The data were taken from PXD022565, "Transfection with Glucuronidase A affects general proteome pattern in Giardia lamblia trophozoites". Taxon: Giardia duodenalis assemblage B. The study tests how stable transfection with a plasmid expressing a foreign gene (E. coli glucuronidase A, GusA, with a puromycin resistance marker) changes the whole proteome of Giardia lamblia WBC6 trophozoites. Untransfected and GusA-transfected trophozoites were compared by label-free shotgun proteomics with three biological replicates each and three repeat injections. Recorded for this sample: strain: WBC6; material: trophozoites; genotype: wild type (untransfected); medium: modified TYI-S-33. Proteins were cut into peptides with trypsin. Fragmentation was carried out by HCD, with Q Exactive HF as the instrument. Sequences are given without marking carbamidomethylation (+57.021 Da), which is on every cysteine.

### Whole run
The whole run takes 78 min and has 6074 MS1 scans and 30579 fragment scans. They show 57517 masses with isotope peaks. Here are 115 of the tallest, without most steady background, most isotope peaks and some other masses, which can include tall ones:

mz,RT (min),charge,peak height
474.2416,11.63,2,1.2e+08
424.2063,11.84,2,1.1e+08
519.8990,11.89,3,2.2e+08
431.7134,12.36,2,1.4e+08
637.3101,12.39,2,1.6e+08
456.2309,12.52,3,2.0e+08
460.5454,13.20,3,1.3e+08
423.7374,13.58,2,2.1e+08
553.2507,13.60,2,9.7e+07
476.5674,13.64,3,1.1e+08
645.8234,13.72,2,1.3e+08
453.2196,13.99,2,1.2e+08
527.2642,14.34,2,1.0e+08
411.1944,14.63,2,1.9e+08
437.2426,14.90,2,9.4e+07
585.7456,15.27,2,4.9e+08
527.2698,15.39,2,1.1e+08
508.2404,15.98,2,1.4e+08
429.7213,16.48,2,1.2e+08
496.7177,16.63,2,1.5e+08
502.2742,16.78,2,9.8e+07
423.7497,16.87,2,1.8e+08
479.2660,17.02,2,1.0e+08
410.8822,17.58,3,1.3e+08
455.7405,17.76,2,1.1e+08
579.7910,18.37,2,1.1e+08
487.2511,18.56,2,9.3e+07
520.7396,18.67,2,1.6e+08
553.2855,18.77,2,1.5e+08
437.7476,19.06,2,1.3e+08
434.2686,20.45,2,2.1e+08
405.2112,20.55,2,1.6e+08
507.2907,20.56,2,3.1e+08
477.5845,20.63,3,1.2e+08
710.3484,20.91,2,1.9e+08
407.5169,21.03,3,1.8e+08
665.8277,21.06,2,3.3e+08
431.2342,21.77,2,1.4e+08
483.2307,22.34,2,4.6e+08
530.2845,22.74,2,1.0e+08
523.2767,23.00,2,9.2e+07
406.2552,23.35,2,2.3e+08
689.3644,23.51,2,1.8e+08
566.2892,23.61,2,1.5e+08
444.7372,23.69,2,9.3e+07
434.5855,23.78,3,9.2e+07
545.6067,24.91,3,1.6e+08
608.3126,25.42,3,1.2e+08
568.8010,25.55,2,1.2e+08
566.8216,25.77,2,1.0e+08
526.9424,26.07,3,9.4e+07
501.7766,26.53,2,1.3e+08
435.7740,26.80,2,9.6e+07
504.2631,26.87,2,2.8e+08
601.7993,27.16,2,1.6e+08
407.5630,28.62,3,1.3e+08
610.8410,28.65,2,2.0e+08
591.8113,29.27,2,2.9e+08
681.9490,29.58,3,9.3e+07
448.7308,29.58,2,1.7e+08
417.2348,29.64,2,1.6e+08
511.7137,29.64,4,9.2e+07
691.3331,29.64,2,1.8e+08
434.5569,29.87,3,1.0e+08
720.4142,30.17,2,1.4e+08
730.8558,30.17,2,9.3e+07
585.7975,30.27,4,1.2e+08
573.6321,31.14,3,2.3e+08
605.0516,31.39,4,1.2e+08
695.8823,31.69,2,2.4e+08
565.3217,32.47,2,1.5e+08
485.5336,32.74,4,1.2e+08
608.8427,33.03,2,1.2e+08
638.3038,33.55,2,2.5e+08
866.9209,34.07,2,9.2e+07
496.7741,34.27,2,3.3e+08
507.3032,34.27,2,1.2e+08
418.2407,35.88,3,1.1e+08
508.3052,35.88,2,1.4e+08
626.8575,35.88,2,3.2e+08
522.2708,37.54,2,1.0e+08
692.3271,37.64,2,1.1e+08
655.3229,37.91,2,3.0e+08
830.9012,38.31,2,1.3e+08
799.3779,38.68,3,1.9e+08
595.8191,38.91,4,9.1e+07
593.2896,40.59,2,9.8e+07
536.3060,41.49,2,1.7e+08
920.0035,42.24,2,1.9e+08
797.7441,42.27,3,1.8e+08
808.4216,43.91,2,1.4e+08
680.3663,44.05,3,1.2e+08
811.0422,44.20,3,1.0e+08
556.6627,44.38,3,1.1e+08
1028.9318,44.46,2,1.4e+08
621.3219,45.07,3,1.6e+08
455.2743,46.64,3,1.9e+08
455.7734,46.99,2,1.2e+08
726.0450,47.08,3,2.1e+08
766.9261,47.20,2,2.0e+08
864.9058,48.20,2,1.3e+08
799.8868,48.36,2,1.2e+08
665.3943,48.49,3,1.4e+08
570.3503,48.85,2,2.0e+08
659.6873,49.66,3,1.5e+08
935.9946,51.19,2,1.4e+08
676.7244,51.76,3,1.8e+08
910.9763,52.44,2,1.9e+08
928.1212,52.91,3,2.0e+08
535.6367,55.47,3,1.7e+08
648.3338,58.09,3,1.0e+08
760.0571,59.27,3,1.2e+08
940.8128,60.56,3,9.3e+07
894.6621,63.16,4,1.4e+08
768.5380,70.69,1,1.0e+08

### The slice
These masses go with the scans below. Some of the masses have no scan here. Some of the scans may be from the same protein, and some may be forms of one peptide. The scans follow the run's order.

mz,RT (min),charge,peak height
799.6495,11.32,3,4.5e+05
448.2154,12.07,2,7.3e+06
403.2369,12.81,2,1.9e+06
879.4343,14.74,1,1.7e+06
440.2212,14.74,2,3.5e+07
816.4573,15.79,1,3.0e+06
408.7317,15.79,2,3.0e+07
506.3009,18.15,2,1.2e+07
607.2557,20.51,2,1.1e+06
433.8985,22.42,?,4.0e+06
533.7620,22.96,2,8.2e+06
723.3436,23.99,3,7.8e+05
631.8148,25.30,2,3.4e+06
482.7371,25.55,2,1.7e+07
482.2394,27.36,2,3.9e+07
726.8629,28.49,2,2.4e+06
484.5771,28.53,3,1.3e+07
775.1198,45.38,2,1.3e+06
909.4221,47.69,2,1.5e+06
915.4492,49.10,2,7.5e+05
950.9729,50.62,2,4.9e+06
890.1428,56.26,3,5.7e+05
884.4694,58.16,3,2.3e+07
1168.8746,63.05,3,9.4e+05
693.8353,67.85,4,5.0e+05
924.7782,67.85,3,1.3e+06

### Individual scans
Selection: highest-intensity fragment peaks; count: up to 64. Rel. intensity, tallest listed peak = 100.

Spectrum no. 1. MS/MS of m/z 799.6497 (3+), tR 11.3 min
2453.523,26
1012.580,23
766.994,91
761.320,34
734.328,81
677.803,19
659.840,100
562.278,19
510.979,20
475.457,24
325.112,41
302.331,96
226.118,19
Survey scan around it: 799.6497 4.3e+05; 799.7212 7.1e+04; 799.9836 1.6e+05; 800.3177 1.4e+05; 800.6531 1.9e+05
Peak labels: nothing assigned
Suggested sequence: unknown

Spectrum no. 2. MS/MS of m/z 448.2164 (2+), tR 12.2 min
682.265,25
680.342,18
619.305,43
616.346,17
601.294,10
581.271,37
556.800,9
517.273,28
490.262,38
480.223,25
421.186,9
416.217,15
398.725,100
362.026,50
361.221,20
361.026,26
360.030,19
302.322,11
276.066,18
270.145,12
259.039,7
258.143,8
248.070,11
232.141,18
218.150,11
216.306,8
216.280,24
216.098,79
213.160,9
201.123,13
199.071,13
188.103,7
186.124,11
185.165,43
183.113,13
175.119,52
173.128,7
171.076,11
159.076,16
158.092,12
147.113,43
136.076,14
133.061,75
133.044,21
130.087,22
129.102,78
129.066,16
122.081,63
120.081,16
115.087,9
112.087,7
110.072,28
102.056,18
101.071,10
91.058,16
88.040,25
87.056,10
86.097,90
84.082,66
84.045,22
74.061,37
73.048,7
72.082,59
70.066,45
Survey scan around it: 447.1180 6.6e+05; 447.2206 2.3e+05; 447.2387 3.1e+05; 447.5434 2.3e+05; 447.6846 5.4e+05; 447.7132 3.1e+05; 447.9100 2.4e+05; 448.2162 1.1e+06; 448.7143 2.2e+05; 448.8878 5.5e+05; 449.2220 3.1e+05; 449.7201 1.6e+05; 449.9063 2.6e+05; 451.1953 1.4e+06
Peak labels:
y1 175.119
y4 480.223
y5 581.271
y6 680.342
b2 216.098
b4 416.217
y1-NH3 158.092
y5-CH4SO 517.273
y6-CH4SO 616.346
b2-NH3 199.071
a1 74.061
a2 188.103
Imm-V 72.082
Imm-N 87.056
Imm-R-NH3 112.087
Suggested sequence: TNVTAM[Oxidation]SR (0.90)

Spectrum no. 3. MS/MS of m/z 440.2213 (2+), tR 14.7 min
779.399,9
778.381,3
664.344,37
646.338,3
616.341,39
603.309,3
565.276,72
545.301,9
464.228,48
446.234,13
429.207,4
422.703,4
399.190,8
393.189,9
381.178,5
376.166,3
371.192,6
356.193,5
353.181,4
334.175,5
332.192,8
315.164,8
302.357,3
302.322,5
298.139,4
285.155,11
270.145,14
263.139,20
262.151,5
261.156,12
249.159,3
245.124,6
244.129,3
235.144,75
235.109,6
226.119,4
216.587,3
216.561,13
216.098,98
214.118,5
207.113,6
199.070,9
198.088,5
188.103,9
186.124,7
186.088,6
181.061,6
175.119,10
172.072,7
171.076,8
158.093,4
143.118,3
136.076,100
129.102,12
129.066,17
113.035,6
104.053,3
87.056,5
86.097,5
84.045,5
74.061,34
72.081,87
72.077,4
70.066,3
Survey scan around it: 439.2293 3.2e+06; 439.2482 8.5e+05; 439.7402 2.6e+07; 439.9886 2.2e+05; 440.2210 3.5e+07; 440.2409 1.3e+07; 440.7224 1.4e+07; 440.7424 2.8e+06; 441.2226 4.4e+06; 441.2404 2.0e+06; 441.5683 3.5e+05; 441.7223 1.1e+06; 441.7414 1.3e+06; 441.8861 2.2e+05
Relative to scan 2, this peptide measures about 15.99 Da lighter. Shared peaks include scan 2's b2 and y1. Moved by the same mass: that scan's y4 to 464.228, y5 to 565.276, y6 to 664.344.
Peak labels:
y1 175.119
y2 262.151
y3 393.189
y4 464.228
y5 565.276
y6 664.344
y7 778.381
b2 216.098
b3 315.164
y1-NH3 158.093
y2-NH3 245.124
y3-NH3 376.166
y6-H2O 646.338
b2-H2O 198.088
b2-NH3 199.070
b3-NH3 298.139
b4-NH3 399.190
a1 74.061
a2 188.103
internal NV-CO 186.124
internal NV 214.118
Imm-V 72.081
Imm-N 87.056
Imm-M 104.053
Suggested sequence: TNVTAMSR (0.99)
Probably mixed in: VYAVNANK, 2+, precursor 439.74. Ions: y2 261.156, b2 263.139, y3 332.192, b3 334.175, y4 446.234, y5 545.301, y6 616.341, y7 779.399

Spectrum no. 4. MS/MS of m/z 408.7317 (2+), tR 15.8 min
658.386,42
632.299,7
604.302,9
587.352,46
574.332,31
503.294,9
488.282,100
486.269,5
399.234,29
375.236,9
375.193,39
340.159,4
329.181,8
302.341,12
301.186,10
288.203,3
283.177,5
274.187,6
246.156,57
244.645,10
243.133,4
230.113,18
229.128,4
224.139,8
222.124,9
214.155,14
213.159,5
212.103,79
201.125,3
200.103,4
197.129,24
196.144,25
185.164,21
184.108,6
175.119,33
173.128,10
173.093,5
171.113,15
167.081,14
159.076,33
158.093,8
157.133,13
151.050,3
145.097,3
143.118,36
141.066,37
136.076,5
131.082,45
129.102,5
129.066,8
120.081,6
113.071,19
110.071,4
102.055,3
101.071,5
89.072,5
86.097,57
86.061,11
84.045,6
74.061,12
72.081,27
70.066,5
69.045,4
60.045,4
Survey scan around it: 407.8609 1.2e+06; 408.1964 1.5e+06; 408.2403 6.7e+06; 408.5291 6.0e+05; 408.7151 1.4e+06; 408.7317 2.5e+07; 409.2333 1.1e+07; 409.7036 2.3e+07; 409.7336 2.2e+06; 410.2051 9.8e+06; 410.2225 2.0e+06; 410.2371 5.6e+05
Peak labels:
y1 175.119
y2 246.156
y4 488.282
y4++ 244.645
y5 587.352
y6 658.386
b2 159.076
b3 230.113
b4 329.181
y1-NH3 158.093
y2-NH3 229.128
b2-H2O 141.066
b3-H2O 212.103
a2 131.082
a4 301.186
internal AV-CO 143.118
internal TA-CO 145.097
internal AV 171.113
internal TA 173.093
internal VI-CO 185.164
internal VI 213.159
internal IE 243.133
Imm-V 72.081
Imm-T 74.061
Imm-E-H2O 84.045
Imm-L/I 86.097
Imm-E 102.055
Suggested sequence: GTAVIEAR (0.99)

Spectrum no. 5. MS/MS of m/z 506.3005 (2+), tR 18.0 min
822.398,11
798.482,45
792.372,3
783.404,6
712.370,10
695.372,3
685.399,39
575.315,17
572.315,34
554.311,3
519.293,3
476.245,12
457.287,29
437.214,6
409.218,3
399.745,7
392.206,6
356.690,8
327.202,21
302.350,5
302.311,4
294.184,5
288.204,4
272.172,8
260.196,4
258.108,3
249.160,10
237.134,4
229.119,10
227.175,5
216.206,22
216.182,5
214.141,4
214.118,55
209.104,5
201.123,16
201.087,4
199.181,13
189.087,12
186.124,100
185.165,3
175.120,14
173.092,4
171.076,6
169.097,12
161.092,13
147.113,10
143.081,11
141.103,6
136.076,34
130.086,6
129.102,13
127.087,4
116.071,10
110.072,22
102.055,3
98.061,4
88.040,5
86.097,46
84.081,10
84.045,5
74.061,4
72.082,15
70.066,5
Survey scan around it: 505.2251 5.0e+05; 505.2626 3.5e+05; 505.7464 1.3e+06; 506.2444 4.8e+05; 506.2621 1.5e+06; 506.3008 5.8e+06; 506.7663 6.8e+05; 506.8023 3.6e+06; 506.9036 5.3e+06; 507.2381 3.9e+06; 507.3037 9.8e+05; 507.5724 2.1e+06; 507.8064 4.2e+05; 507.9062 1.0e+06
Peak labels:
y1 175.120
y2 272.172
y4 457.287
y5 572.315
y6 685.399
y7 798.482
y7++ 399.745
b2 214.118
b3 327.202
a2 186.124
internal LI-CO 199.181
internal LI 227.175
Imm-P 70.066
Imm-V 72.082
Imm-K-NH3 84.081
Imm-L/I 86.097
Imm-D 88.040
Suggested sequence: NVLIDGKPR (0.99)
Probably mixed in: DLAHVTAER, 2+, precursor 506.27. Ions: b2 229.119, b4 437.214, y4 476.245, y5 575.315, y6 712.370

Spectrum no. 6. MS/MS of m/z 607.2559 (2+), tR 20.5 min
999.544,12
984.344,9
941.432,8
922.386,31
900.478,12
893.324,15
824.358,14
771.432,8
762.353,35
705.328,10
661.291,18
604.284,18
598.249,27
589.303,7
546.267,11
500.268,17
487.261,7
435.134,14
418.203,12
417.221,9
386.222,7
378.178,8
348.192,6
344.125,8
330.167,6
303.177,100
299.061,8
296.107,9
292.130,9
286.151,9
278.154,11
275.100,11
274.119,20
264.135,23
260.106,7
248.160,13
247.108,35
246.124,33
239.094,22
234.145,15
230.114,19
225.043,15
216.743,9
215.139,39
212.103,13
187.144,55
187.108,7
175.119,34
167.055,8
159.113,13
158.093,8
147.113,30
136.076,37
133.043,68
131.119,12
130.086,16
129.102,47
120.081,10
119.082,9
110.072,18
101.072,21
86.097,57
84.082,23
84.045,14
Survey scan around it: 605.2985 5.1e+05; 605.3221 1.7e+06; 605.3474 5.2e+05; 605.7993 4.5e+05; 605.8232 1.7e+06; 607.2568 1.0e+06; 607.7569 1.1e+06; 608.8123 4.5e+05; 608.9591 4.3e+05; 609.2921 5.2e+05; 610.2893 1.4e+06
Peak labels:
y1 175.119
y2 303.177
y3 418.203
y4 604.284
y5 705.328
y6 762.353
y7 922.386
b2 292.130
y1-NH3 158.093
y2-NH3 286.151
b2-H2O 274.119
b2-NH3 275.100
b3-NH3 435.134
b7-H2O 893.324
a1 101.072
a2 264.135
p-H2O++ 598.249
Imm-Q-NH3 84.045
Imm-C(cam) 133.043
Imm-Y 136.076
Suggested sequence: QYCGTWDQR (0.99)

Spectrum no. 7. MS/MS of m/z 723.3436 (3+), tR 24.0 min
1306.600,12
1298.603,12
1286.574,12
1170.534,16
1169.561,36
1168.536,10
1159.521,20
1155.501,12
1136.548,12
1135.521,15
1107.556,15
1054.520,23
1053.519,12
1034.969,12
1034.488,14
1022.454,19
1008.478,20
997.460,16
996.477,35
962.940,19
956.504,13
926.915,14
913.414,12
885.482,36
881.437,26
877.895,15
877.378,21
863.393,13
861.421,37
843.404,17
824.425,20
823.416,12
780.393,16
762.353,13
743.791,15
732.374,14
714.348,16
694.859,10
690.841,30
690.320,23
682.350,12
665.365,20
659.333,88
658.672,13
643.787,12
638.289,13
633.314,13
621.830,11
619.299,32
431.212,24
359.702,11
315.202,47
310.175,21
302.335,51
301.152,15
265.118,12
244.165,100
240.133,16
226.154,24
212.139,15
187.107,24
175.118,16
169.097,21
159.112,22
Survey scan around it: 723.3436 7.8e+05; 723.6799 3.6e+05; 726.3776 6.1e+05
Peak labels:
y2 244.165
y3 315.202
y6 665.365
y7 780.393
y8 881.437
y9 996.477
y10 1159.521
y11 1306.600
y14++ 843.404
y18++ 1034.488
b2 187.107
b6 619.299
b7 732.374
b8 861.421
b8++ 431.212
b9 1008.478
b11 1286.574
b11++ 643.787
b15++ 877.378
b16++ 926.915
y2-H2O 226.154
b2-H2O 169.097
b3-H2O 240.133
a2 159.112
Suggested sequence: VSASHHIEFYDTDNHVAPK picked at isotope +1 (0.99)

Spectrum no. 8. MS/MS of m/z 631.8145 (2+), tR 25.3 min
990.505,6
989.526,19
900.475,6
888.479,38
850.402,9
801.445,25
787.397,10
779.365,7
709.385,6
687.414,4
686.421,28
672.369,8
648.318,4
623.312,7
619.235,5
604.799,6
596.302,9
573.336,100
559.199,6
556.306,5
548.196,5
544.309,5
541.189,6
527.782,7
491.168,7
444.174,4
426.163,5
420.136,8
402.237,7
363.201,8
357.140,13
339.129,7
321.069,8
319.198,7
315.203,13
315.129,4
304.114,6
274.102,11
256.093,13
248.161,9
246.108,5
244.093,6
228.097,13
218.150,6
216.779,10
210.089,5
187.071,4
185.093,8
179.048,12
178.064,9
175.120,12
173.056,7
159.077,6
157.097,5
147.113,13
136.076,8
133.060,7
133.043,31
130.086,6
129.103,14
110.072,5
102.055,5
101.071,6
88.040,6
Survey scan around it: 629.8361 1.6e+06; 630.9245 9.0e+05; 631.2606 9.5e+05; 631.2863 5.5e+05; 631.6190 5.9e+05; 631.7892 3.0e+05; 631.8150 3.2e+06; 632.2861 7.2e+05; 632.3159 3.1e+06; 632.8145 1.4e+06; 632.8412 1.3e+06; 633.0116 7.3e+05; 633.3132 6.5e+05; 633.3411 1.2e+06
Peak labels:
y1 175.120
y3 363.201
y5 573.336
y6 686.421
y7 801.445
y8 888.479
y9 989.526
b2 173.056
b3 274.102
y5-NH3 556.306
b3-H2O 256.093
b4-H2O 357.140
b5-H2O 444.174
b6-H2O 559.199
a1 88.040
a3 246.108
p-NH3++ 623.312
internal GT 159.077
internal TSD 304.114
Suggested sequence: DGTTSDIPISTR (0.99)
Probably mixed in: QATLAMAEETAK, 2+, precursor 632.32. Ions: y1 147.113, y2 218.150, y3 319.198, y6 648.318, y7 779.365, y8 850.402

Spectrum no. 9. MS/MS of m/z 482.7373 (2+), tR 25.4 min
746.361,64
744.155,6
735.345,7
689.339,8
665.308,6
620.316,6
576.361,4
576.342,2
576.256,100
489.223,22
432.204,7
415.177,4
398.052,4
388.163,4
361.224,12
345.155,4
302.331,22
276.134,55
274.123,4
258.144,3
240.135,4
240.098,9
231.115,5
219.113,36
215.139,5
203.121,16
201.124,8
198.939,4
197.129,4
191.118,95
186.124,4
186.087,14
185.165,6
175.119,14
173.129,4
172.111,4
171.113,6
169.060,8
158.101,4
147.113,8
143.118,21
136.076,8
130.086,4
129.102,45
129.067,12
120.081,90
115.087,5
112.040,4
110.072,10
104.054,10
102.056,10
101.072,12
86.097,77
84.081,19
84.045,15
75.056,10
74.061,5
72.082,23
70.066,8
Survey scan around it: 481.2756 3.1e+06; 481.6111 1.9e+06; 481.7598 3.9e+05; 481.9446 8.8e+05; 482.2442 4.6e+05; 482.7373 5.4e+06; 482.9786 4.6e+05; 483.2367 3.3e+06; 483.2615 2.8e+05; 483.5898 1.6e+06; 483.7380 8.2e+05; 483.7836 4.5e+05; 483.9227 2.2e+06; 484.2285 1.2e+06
Peak labels:
y1 175.119
y3 432.204
y4 489.223
y5 576.256
y6 689.339
y7 746.361
b2 219.113
b3 276.134
y3-NH3 415.177
a2 191.118
internal GI-CO 143.118
internal GI 171.113
internal IS-CO 173.129
internal IS 201.124
internal GIS-H2O 240.135
internal GIS 258.144
Imm-P 70.066
Imm-L/I 86.097
Imm-F 120.081
Suggested sequence: AFGISGPCR (0.99)

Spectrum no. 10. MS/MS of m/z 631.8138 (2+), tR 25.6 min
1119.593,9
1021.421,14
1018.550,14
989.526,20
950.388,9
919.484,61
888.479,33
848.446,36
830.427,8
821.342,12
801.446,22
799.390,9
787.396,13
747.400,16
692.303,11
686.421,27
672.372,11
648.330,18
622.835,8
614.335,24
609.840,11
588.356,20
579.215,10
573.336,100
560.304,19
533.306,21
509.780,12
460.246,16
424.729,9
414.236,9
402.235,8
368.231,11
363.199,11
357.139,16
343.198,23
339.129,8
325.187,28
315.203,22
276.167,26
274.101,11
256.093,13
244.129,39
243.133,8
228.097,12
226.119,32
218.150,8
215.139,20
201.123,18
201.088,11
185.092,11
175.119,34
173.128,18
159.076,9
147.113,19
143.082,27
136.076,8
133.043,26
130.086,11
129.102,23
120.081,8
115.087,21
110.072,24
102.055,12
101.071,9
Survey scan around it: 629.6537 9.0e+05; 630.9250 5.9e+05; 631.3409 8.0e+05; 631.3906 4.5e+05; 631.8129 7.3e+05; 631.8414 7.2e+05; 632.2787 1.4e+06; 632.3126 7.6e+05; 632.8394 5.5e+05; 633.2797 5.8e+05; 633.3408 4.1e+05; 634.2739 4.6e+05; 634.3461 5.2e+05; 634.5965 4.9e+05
The same precursor as scan 8 and at about the same time. Shared peaks include that scan's b3, y1, y3, y5, y6, y7, y8 and y9.
Peak labels:
y1 175.119
y2 276.167
y3 363.199
y5 573.336
y6 686.421
y7 801.446
y8 888.479
y9 989.526
b3 274.101
b3-H2O 256.093
b4-H2O 357.139
Suggested sequence: DGTTSDIPISTR (0.99)
Probably mixed in: ELAEELDECR, 2+, precursor 632.28. Ions: b2 243.133, y4 579.215, y5 692.303, y6 821.342, y7 950.388, y8 1021.421

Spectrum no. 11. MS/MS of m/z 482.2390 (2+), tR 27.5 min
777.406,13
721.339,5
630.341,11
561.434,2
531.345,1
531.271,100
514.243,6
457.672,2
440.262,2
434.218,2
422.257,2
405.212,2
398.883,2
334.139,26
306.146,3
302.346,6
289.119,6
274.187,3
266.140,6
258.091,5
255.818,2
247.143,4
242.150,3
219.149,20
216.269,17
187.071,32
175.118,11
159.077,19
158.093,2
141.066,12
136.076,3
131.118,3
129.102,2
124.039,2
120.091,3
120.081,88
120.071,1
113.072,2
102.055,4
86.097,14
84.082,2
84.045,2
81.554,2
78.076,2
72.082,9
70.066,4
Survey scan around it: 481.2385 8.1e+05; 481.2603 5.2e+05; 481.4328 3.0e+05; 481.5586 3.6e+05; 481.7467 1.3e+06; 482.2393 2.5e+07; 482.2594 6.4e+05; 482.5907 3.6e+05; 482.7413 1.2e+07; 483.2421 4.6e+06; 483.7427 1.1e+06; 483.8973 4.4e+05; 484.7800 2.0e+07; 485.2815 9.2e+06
Peak labels:
y1 175.118
y2 274.187
y3 434.218
y4 531.271
y4++ 266.140
y5 630.341
y6 777.406
b2 187.071
b3 334.139
y1-NH3 158.093
y4-NH3 514.243
a2 159.077
a3 306.146
internal FV-CO 219.149
internal FV 247.143
internal PC 258.091
Imm-P 70.066
Imm-V 72.082
Imm-E-H2O 84.045
Imm-E 102.055
Imm-F 120.081
Suggested sequence: GEFVPCVR (0.99)

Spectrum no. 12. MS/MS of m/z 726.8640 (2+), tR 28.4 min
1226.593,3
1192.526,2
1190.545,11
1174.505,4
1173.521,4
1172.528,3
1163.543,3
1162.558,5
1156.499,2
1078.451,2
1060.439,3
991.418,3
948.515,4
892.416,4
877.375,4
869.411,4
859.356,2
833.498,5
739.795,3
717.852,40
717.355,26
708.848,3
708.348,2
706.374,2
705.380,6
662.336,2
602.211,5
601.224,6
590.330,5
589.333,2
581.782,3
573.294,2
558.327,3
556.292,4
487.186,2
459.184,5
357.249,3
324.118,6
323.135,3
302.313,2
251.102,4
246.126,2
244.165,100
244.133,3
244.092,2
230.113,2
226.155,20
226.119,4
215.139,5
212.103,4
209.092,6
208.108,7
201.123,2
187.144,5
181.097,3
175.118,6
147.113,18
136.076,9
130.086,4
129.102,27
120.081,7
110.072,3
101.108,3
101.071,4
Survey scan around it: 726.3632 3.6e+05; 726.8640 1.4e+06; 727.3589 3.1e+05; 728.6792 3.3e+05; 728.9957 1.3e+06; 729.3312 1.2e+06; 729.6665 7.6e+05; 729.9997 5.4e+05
Peak labels:
y1 147.113
y2 244.165
y3 357.249
y5 558.327
y7 833.498
y8 948.515
y9++ 556.292
y10 1226.593
y11++ 662.336
b2 226.119
y1-H2O 129.102
y1-NH3 130.086
y2-H2O 226.155
b2-H2O 208.108
b2-NH3 209.092
b3-H2O 323.135
b3-NH3 324.118
b4-NH3 487.186
b5-H2O 601.224
b5-NH3 602.211
b7-NH3 877.375
b8-NH3 991.418
b9-NH3 1078.451
b10-H2O 1190.545
a1 101.071
p-H2O++ 717.355
p-NH3++ 717.852
internal SL 201.123
Imm-K 101.108
Imm-F 120.081
Imm-Y 136.076
Suggested sequence: QPDYDKFNSLPK picked at isotope +1 (0.99)

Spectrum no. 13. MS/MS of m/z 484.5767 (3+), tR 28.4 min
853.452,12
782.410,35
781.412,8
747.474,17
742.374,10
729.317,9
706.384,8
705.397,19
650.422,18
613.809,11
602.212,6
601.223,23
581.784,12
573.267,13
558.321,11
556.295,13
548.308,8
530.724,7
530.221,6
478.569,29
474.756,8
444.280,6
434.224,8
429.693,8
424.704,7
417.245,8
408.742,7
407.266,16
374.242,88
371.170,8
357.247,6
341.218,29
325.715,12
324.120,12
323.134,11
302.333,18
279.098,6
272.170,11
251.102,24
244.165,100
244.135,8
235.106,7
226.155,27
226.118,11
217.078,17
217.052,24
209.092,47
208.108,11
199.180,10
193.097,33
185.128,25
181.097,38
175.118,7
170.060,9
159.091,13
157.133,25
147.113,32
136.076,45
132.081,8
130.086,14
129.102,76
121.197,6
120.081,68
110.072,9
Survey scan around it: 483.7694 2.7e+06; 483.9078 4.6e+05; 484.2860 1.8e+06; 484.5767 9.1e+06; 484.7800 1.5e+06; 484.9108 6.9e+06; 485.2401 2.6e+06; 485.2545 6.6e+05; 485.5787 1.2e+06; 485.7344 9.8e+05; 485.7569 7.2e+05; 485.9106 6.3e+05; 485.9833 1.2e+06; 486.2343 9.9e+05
Peak labels:
y1 147.113
y2 244.165
y3 357.247
y4 444.280
y5 558.321
y6 705.397
y7++ 417.245
y8++ 474.756
y9++ 556.295
y10++ 613.809
b2 226.118
y1-H2O 129.102
y1-NH3 130.086
y2-H2O 226.155
y7-NH3++ 408.742
b2-H2O 208.108
b2-NH3 209.092
b3-H2O 323.134
b3-NH3 324.120
b5-H2O 601.223
b5-NH3 602.212
b6-H2O 729.317
p-H2O+++ 478.569
internal DY-CO 251.102
internal DY 279.098
Imm-F 120.081
Imm-Y 136.076
Suggested sequence: QPDYDKFNSLPK (0.99)

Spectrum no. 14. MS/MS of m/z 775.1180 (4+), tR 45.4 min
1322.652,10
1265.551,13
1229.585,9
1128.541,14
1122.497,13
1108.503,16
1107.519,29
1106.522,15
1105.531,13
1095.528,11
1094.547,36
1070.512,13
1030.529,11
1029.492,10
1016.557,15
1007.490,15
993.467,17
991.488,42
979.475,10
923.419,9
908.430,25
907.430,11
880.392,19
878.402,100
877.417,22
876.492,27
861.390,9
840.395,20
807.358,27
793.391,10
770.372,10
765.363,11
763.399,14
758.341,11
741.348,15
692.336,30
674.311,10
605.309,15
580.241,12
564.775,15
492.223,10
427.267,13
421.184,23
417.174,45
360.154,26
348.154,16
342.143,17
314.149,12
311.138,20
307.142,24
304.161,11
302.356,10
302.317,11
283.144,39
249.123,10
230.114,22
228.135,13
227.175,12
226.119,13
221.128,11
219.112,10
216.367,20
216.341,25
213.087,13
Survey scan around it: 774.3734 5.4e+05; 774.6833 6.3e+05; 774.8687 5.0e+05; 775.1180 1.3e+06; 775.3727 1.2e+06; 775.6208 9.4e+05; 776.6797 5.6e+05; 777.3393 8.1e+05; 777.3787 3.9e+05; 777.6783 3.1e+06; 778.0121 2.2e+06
Peak labels:
y2 307.142
y3 421.184
y4 492.223
y5 605.309
y6 692.336
y7 807.358
y8 878.402
y9 991.488
y10 1128.541
y10++ 564.775
y11 1229.585
y15++ 793.391
y18++ 979.475
b2 230.114
y8-NH3 861.390
b2-NH3 213.087
b3-NH3 360.154
b4-NH3 417.174
b5-NH3 580.241
b8-H2O 880.392
b9-H2O 993.467
b10-H2O 1122.497
internal TF-CO 221.128
internal TF 249.123
Suggested sequence: QTFGYETALEN[Deamidated]KEGEGLTHIADSLANCK (0.60); alternatively QTFGYETALENKEGEGLTHIADSLANCK picked at isotope +1 (0.30)

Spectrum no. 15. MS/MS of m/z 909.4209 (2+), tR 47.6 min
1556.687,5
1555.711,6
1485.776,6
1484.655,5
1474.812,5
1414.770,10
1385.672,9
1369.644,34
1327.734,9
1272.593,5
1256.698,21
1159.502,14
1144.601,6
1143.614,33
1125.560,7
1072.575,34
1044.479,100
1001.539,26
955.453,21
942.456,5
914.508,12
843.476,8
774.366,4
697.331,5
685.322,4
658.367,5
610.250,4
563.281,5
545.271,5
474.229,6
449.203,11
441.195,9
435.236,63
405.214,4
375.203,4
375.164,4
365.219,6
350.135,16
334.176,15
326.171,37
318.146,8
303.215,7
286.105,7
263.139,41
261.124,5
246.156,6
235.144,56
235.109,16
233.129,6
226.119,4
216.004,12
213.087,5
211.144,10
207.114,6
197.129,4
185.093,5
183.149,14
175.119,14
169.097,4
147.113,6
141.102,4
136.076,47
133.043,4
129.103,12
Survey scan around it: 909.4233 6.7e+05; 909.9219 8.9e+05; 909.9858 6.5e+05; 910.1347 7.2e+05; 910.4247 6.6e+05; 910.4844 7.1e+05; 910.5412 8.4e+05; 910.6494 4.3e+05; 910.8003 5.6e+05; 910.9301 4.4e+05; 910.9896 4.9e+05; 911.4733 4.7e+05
Peak labels:
y1 175.119
y3 435.236
y5 697.331
y8 1044.479
y9 1159.502
y10 1272.593
y11 1369.644
y11++ 685.322
y13 1555.711
b2 263.139
b3 334.176
b4 449.203
b7 774.366
a2 235.144
internal PL-CO 183.149
internal PS 185.093
internal PL 211.144
internal DP 213.087
internal PY-CO 233.129
internal PY 261.124
internal DPL 326.171
internal YAD 350.135
internal DPLD 441.195
internal PSYFD 610.250
Imm-Y 136.076
Suggested sequence: VYADPLDPSYFDPYR (0.99)
Probably mixed in: YAVASALAASANAALVEAR, 2+, precursor 909.99. Ions: b2 235.109, y2 246.156, b4 405.214, b6 563.281, y9 914.508, y10 1001.539, y11 1072.575, y12 1143.614, y13 1256.698, y14 1327.734, y15 1414.770

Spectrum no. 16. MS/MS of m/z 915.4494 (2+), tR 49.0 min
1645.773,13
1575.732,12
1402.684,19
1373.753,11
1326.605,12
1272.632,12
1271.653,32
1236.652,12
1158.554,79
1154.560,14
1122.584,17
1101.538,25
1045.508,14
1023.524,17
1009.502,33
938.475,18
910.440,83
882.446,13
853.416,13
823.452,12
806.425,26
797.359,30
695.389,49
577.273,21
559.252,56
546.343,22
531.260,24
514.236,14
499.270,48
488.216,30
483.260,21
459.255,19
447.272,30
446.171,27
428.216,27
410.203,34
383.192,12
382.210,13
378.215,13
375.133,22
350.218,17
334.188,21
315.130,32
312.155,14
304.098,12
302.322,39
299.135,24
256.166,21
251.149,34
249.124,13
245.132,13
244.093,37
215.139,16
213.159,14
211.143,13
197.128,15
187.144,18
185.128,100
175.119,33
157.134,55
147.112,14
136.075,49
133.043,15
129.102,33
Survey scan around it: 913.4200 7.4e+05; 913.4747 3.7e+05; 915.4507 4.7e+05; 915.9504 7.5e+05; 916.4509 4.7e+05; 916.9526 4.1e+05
Peak labels:
y2 249.124
y4 499.270
y6 695.389
y7 823.452
y8 938.475
y9 1101.538
y10 1158.554
y11 1271.653
y12 1402.684
y15 1645.773
b2 185.128
b3 256.166
b5 428.216
b6 559.252
y7-NH3 806.425
b5-H2O 410.203
a2 157.134
a6 531.260
internal PV 197.128
internal IV 213.159
internal DQ 244.093
internal ML 245.132
internal HI 251.149
internal GDM 304.098
internal AAGD 315.130
internal PVH 334.188
internal VHI 350.218
internal AGDM 375.133
internal PVHI 447.272
internal PVHIV 546.343
Imm-Y 136.075
Suggested sequence: IAAGDMLGYDQPVHIVM (0.99)

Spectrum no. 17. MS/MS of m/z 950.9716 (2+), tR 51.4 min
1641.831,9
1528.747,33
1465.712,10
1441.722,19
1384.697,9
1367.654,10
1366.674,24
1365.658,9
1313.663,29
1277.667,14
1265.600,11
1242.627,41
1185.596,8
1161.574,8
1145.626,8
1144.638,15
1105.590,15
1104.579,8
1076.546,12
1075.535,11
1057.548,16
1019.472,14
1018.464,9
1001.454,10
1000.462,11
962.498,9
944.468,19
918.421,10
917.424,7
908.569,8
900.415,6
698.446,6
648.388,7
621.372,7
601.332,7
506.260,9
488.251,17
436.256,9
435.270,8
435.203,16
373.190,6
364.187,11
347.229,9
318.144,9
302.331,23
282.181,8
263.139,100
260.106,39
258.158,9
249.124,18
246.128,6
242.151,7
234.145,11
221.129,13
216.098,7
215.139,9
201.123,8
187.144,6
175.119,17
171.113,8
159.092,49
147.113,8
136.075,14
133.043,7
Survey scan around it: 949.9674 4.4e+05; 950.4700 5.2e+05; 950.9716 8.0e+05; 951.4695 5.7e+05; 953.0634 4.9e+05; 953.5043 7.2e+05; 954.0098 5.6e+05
Peak labels:
y1 175.119
y3 435.270
y5 621.372
y7 944.468
y8 1057.548
y9 1185.596
y10 1242.627
y11 1313.663
y12 1384.697
y13 1441.722
y14 1528.747
y15 1641.831
b2 260.106
b3 373.190
y12-H2O 1366.674
internal SGA 216.098
Imm-C(cam) 133.043
Imm-Y 136.075
Suggested sequence: VCISGAAGQICYSVLFR (0.99)
Probably mixed in: TFWVTCGGNDISTILSK, 2+, precursor 949.97. Ions: y1 147.113, y2 234.145, b2 249.124, y3 347.229, b3 435.203, y6 648.388, y11 1104.579, y13 1365.658

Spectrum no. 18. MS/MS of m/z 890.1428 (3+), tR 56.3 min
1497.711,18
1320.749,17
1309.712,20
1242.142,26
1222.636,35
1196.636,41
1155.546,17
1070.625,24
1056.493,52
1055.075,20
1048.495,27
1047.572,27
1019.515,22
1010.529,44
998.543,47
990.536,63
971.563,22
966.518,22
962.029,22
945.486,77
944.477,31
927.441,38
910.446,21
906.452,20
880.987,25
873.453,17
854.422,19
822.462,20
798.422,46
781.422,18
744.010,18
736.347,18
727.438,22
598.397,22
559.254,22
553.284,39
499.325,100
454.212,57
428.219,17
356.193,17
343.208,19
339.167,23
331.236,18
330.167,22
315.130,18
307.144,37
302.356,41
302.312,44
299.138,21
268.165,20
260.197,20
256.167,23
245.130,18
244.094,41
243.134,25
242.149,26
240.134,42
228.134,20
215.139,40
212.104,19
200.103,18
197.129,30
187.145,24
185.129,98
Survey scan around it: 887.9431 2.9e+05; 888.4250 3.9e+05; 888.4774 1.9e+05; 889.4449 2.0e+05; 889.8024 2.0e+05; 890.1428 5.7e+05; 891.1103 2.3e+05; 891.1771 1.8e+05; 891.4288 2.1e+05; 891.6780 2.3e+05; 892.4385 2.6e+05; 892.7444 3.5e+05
Peak labels:
y2 260.197
y3 331.236
y5 499.325
y6 598.397
y7 727.438
y9 971.563
y10 1070.625
y17++ 962.029
y18++ 990.536
y23++ 1242.142
b2 185.129
b3 256.167
b5 428.219
internal AAG 200.103
internal PAA 240.134
internal AGD 244.094
internal VPA 268.165
internal AAGD 315.130
Suggested sequence: IAAGDM[Oxidation]LGYDQPVHIVMLEVPAALK picked at isotope +1 (0.80); alternatively IAAGDMLGYDQPVHIVM[Oxidation]LEVPAALK picked at isotope +1 (0.05)

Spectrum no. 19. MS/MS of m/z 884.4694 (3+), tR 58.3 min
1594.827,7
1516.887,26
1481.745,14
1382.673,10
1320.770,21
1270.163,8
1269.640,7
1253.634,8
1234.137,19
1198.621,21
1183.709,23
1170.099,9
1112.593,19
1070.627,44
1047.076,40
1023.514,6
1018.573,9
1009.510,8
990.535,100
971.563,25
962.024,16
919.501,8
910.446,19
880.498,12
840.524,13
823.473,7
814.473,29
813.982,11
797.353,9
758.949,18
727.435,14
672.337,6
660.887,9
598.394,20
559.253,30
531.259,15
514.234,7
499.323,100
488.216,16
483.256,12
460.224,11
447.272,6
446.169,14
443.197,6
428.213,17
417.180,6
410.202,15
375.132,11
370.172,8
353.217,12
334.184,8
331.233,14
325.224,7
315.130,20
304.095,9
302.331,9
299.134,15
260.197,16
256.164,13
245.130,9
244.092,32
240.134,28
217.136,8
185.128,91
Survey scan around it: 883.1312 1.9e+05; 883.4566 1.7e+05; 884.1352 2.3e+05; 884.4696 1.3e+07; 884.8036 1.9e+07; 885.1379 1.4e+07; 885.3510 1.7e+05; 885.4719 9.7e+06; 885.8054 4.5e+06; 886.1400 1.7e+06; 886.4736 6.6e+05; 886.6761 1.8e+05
Compared with scan 16, this peptide measures about 821.50 Da heavier. Shared peaks include that scan's b2, b3, b5 and b6. Moved by the same mass: that scan's y2 to 1070.627 (y10 here), y4 to 1320.770 (y12 here), y6 to 1516.887 (y14 here).
Peak labels:
y2 260.197
y3 331.233
y5 499.323
y6 598.394
y7 727.435
y8 840.524
y9 971.563
y10 1070.627
y11 1183.709
y12 1320.770
y12++ 660.887
y14 1516.887
y14++ 758.949
y16++ 880.498
y17++ 962.024
y18++ 990.535
y19++ 1047.076
y20++ 1112.593
y21++ 1170.099
y22++ 1198.621
y23++ 1234.137
b2 185.128
b3 256.164
b5 428.213
b6 559.253
b7 672.337
y15-NH3++ 814.473
b5-H2O 410.202
a6 531.259
internal ML-CO 217.136
internal PAA 240.134
internal DQ 244.092
internal ML 245.130
internal GDM 304.095
internal AAGD 315.130
internal PVH 334.184
internal PAAL 353.217
internal AGDM 375.132
internal GDML 417.180
internal PVHI 447.272
Suggested sequence: IAAGDMLGYDQPVHIVMLEVPAALK (0.99)

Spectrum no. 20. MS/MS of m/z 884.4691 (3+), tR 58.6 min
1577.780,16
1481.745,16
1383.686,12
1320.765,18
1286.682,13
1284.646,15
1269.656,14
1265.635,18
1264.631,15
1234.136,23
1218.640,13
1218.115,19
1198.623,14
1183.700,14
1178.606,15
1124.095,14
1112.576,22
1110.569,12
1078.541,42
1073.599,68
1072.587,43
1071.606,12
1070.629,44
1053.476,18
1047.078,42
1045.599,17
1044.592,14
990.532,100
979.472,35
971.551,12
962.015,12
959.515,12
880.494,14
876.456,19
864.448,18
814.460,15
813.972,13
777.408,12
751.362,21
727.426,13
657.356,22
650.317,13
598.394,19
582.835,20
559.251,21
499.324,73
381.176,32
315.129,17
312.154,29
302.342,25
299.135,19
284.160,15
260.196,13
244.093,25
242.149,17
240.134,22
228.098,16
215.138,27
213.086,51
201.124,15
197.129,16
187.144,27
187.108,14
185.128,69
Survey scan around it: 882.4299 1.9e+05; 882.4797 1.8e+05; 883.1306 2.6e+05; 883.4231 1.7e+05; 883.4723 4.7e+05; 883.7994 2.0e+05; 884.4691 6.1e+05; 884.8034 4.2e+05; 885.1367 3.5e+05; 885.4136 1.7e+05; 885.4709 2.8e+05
Same precursor as scan 19 and at about the same time. The peaks in common include scan 19's y12, y16++, y17++, y18++, y19++, y20++, y22++ and y23++.
Peak labels:
y2 260.196
y5 499.324
y6 598.394
y7 727.426
y9 971.551
y10 1070.629
y11 1183.700
y12 1320.765
y16++ 880.494
y17++ 962.015
y18++ 990.532
y19++ 1047.078
y20++ 1112.576
y22++ 1198.623
y23++ 1234.136
y24++ 1269.656
b2 185.128
b6 559.251
y15-H2O++ 813.972
y15-NH3++ 814.460
internal PAA 240.134
internal AGD 244.093
internal AAGD 315.129
Suggested sequence: IAAGDMLGYDQPVHIVMLEVPAALK (0.99)

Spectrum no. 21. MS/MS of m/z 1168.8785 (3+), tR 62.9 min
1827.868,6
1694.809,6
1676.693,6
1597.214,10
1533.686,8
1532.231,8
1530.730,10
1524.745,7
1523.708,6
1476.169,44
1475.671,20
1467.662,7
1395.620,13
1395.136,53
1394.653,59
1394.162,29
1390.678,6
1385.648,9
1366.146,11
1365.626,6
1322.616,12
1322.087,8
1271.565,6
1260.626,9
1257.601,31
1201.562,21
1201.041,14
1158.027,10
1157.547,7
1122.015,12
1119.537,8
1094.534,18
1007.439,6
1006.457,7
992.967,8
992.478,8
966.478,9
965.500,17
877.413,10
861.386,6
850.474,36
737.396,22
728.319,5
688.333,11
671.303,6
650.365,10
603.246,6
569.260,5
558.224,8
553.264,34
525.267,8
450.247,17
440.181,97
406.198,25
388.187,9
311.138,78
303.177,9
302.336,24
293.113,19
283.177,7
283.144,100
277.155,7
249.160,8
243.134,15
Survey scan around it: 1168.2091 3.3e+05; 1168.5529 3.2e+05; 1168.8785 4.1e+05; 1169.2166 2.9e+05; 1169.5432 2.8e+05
Peak labels:
y3 303.177
y4 450.247
y6 650.365
y7 737.396
y8 850.474
y9 965.500
y10 1094.534
y11 1257.601
y13 1530.730
y16 1827.868
y17++ 992.478
y20++ 1122.015
y21++ 1157.547
y22++ 1201.041
y25++ 1365.626
y26++ 1394.162
y27++ 1475.671
y28++ 1532.231
b2 311.138
b3 440.181
b4 553.264
y26-NH3++ 1385.648
y28-NH3++ 1523.708
a2 283.144
a4 525.267
internal EL 243.134
internal LY-CO 249.160
internal LY 277.155
internal YE 293.113
internal YEL-H2O 388.187
internal YEL 406.198
internal YELY 569.260
y26++ 13C 1394.653
y27++ 13C 1476.169
Suggested sequence: FYELYGSELSAGSDRPAECIYEDISTVFAGR picked at isotope +2 (0.99)

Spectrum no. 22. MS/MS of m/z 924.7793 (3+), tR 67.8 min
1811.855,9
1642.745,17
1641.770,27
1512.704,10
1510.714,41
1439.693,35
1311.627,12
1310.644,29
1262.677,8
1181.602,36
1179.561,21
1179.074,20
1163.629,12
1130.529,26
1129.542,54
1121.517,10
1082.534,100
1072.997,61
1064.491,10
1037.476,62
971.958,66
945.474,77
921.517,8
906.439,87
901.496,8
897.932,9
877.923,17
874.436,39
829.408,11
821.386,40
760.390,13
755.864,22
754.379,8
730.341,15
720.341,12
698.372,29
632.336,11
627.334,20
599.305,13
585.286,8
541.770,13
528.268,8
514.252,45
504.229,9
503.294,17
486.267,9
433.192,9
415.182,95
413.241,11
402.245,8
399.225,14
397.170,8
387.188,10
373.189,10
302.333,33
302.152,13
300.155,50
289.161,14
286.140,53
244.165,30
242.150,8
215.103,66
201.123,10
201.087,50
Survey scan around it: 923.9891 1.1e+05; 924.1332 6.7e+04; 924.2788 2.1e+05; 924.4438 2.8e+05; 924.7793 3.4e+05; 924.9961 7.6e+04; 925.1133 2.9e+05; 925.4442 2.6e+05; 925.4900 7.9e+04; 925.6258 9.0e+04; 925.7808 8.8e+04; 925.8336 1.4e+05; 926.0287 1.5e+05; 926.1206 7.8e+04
Peak labels:
y2 289.161
y3 402.245
y4 503.294
y5 632.336
y6 760.390
y7 874.436
y8 945.474
y9 1082.534
y9++ 541.770
y10 1181.602
y11 1310.644
y12 1439.693
y12++ 720.341
y13 1510.714
y13++ 755.864
y14 1641.770
y14++ 821.386
y15++ 877.923
y16 1811.855
y16++ 906.439
y17++ 971.958
y18++ 1037.476
y19++ 1072.997
y20++ 1129.542
y21++ 1179.074
b2 215.103
b3 286.140
b4 415.182
b5 514.252
b6 627.334
b7 698.372
b8 829.408
y4-NH3 486.267
y16-NH3++ 897.932
y19-NH3++ 1064.491
b4-H2O 397.170
a4 387.188
internal AE 201.087
internal VAE 300.155
internal MGL 302.152
internal GLMA 373.189
internal VAEV 399.225
internal AEVL 413.241
internal MMGL 433.192
Suggested sequence: DVAEVLAMMGLMAEEVHANQETINR picked at isotope +1 (0.99)

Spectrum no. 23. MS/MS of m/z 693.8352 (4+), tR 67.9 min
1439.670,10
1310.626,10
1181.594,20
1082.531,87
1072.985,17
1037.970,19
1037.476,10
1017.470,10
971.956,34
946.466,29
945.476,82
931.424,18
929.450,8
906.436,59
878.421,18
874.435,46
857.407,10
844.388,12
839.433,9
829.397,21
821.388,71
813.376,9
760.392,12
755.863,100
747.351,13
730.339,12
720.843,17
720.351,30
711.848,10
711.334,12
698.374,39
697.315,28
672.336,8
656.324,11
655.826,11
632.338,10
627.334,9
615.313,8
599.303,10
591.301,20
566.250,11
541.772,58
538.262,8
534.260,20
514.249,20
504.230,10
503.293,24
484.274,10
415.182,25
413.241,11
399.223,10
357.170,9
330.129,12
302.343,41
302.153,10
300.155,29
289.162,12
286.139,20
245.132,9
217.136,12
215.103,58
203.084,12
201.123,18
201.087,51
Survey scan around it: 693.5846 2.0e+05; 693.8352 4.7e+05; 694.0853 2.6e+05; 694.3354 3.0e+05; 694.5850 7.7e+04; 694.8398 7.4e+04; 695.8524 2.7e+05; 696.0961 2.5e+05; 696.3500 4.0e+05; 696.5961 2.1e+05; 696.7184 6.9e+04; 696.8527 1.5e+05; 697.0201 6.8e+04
Peak labels:
y2 289.162
y4 503.293
y5 632.338
y6 760.392
y7 874.435
y8 945.476
y9 1082.531
y9++ 541.772
y10 1181.594
y10++ 591.301
y11 1310.626
y11++ 655.826
y12 1439.670
y12++ 720.351
y13++ 755.863
y14++ 821.388
y16++ 906.436
y17++ 971.956
y18++ 1037.476
y19++ 1072.985
b2 215.103
b3 286.139
b4 415.182
b5 514.249
b6 627.334
b7 698.374
b8 829.397
b10 1017.470
y5-NH3 615.313
y7-NH3 857.407
y12-H2O++ 711.334
y13-NH3++ 747.351
internal AE 201.087
internal AM 203.084
internal LM-CO 217.136
internal LM 245.132
internal VAE 300.155
internal MGL 302.153
internal AEE 330.129
internal VAEV 399.223
internal AEVL 413.241
y11++ 13C 656.324
y18++ 13C 1037.970
Suggested sequence: DVAEVLAMMGLMAEEVHANQETINR picked at isotope +1 (0.99)

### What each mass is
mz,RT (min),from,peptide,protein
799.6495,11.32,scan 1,unknown,-
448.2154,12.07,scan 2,TNVTAM[Oxidation]SR,malate dehydrogenase (A0A132NPN8)
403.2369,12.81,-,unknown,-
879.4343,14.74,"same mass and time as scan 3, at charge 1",TNVTAMSR,malate dehydrogenase (A0A132NPN8)
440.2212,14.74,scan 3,TNVTAMSR,malate dehydrogenase (A0A132NPN8)
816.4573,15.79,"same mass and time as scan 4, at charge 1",GTAVIEAR,malate dehydrogenase (A0A132NPN8)
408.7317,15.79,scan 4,GTAVIEAR,malate dehydrogenase (A0A132NPN8)
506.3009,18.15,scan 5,NVLIDGKPR,-
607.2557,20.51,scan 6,QYCGTWDQR,-
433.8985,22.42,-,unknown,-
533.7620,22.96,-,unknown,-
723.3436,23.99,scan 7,VSASHHIEFYDTDNHVAPK picked at isotope +1,-
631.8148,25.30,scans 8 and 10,DGTTSDIPISTR,-
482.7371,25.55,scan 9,AFGISGPCR,-
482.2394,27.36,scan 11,GEFVPCVR,malate dehydrogenase (A0A132NPN8)
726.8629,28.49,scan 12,QPDYDKFNSLPK picked at isotope +1,-
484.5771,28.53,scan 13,QPDYDKFNSLPK,-
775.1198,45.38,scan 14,QTFGYETALEN[Deamidated]KEGEGLTHIADSLANCK (uncertain),-
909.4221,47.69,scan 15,VYADPLDPSYFDPYR,-
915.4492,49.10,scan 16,IAAGDMLGYDQPVHIVM,malate dehydrogenase (A0A132NPN8)
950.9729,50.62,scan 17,VCISGAAGQICYSVLFR,malate dehydrogenase (A0A132NPN8)
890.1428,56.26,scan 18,IAAGDM[Oxidation]LGYDQPVHIVMLEVPAALK picked at isotope +1 (site uncertain),malate dehydrogenase (A0A132NPN8)
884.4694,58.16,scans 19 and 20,IAAGDMLGYDQPVHIVMLEVPAALK,malate dehydrogenase (A0A132NPN8)
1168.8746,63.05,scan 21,FYELYGSELSAGSDRPAECIYEDISTVFAGR picked at isotope +2,-
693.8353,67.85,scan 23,DVAEVLAMMGLMAEEVHANQETINR picked at isotope +1,-
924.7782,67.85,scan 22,DVAEVLAMMGLMAEEVHANQETINR picked at isotope +1,-

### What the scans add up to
- Scans 2, 3, 4, 11, 16, 17, 18, 19 and 20: 6 peptides of malate dehydrogenase (QR46_4018, A0A132NPN8). These scans cover residues 8-49, 151-158, 223-230 and 233-240 of its 331 residues.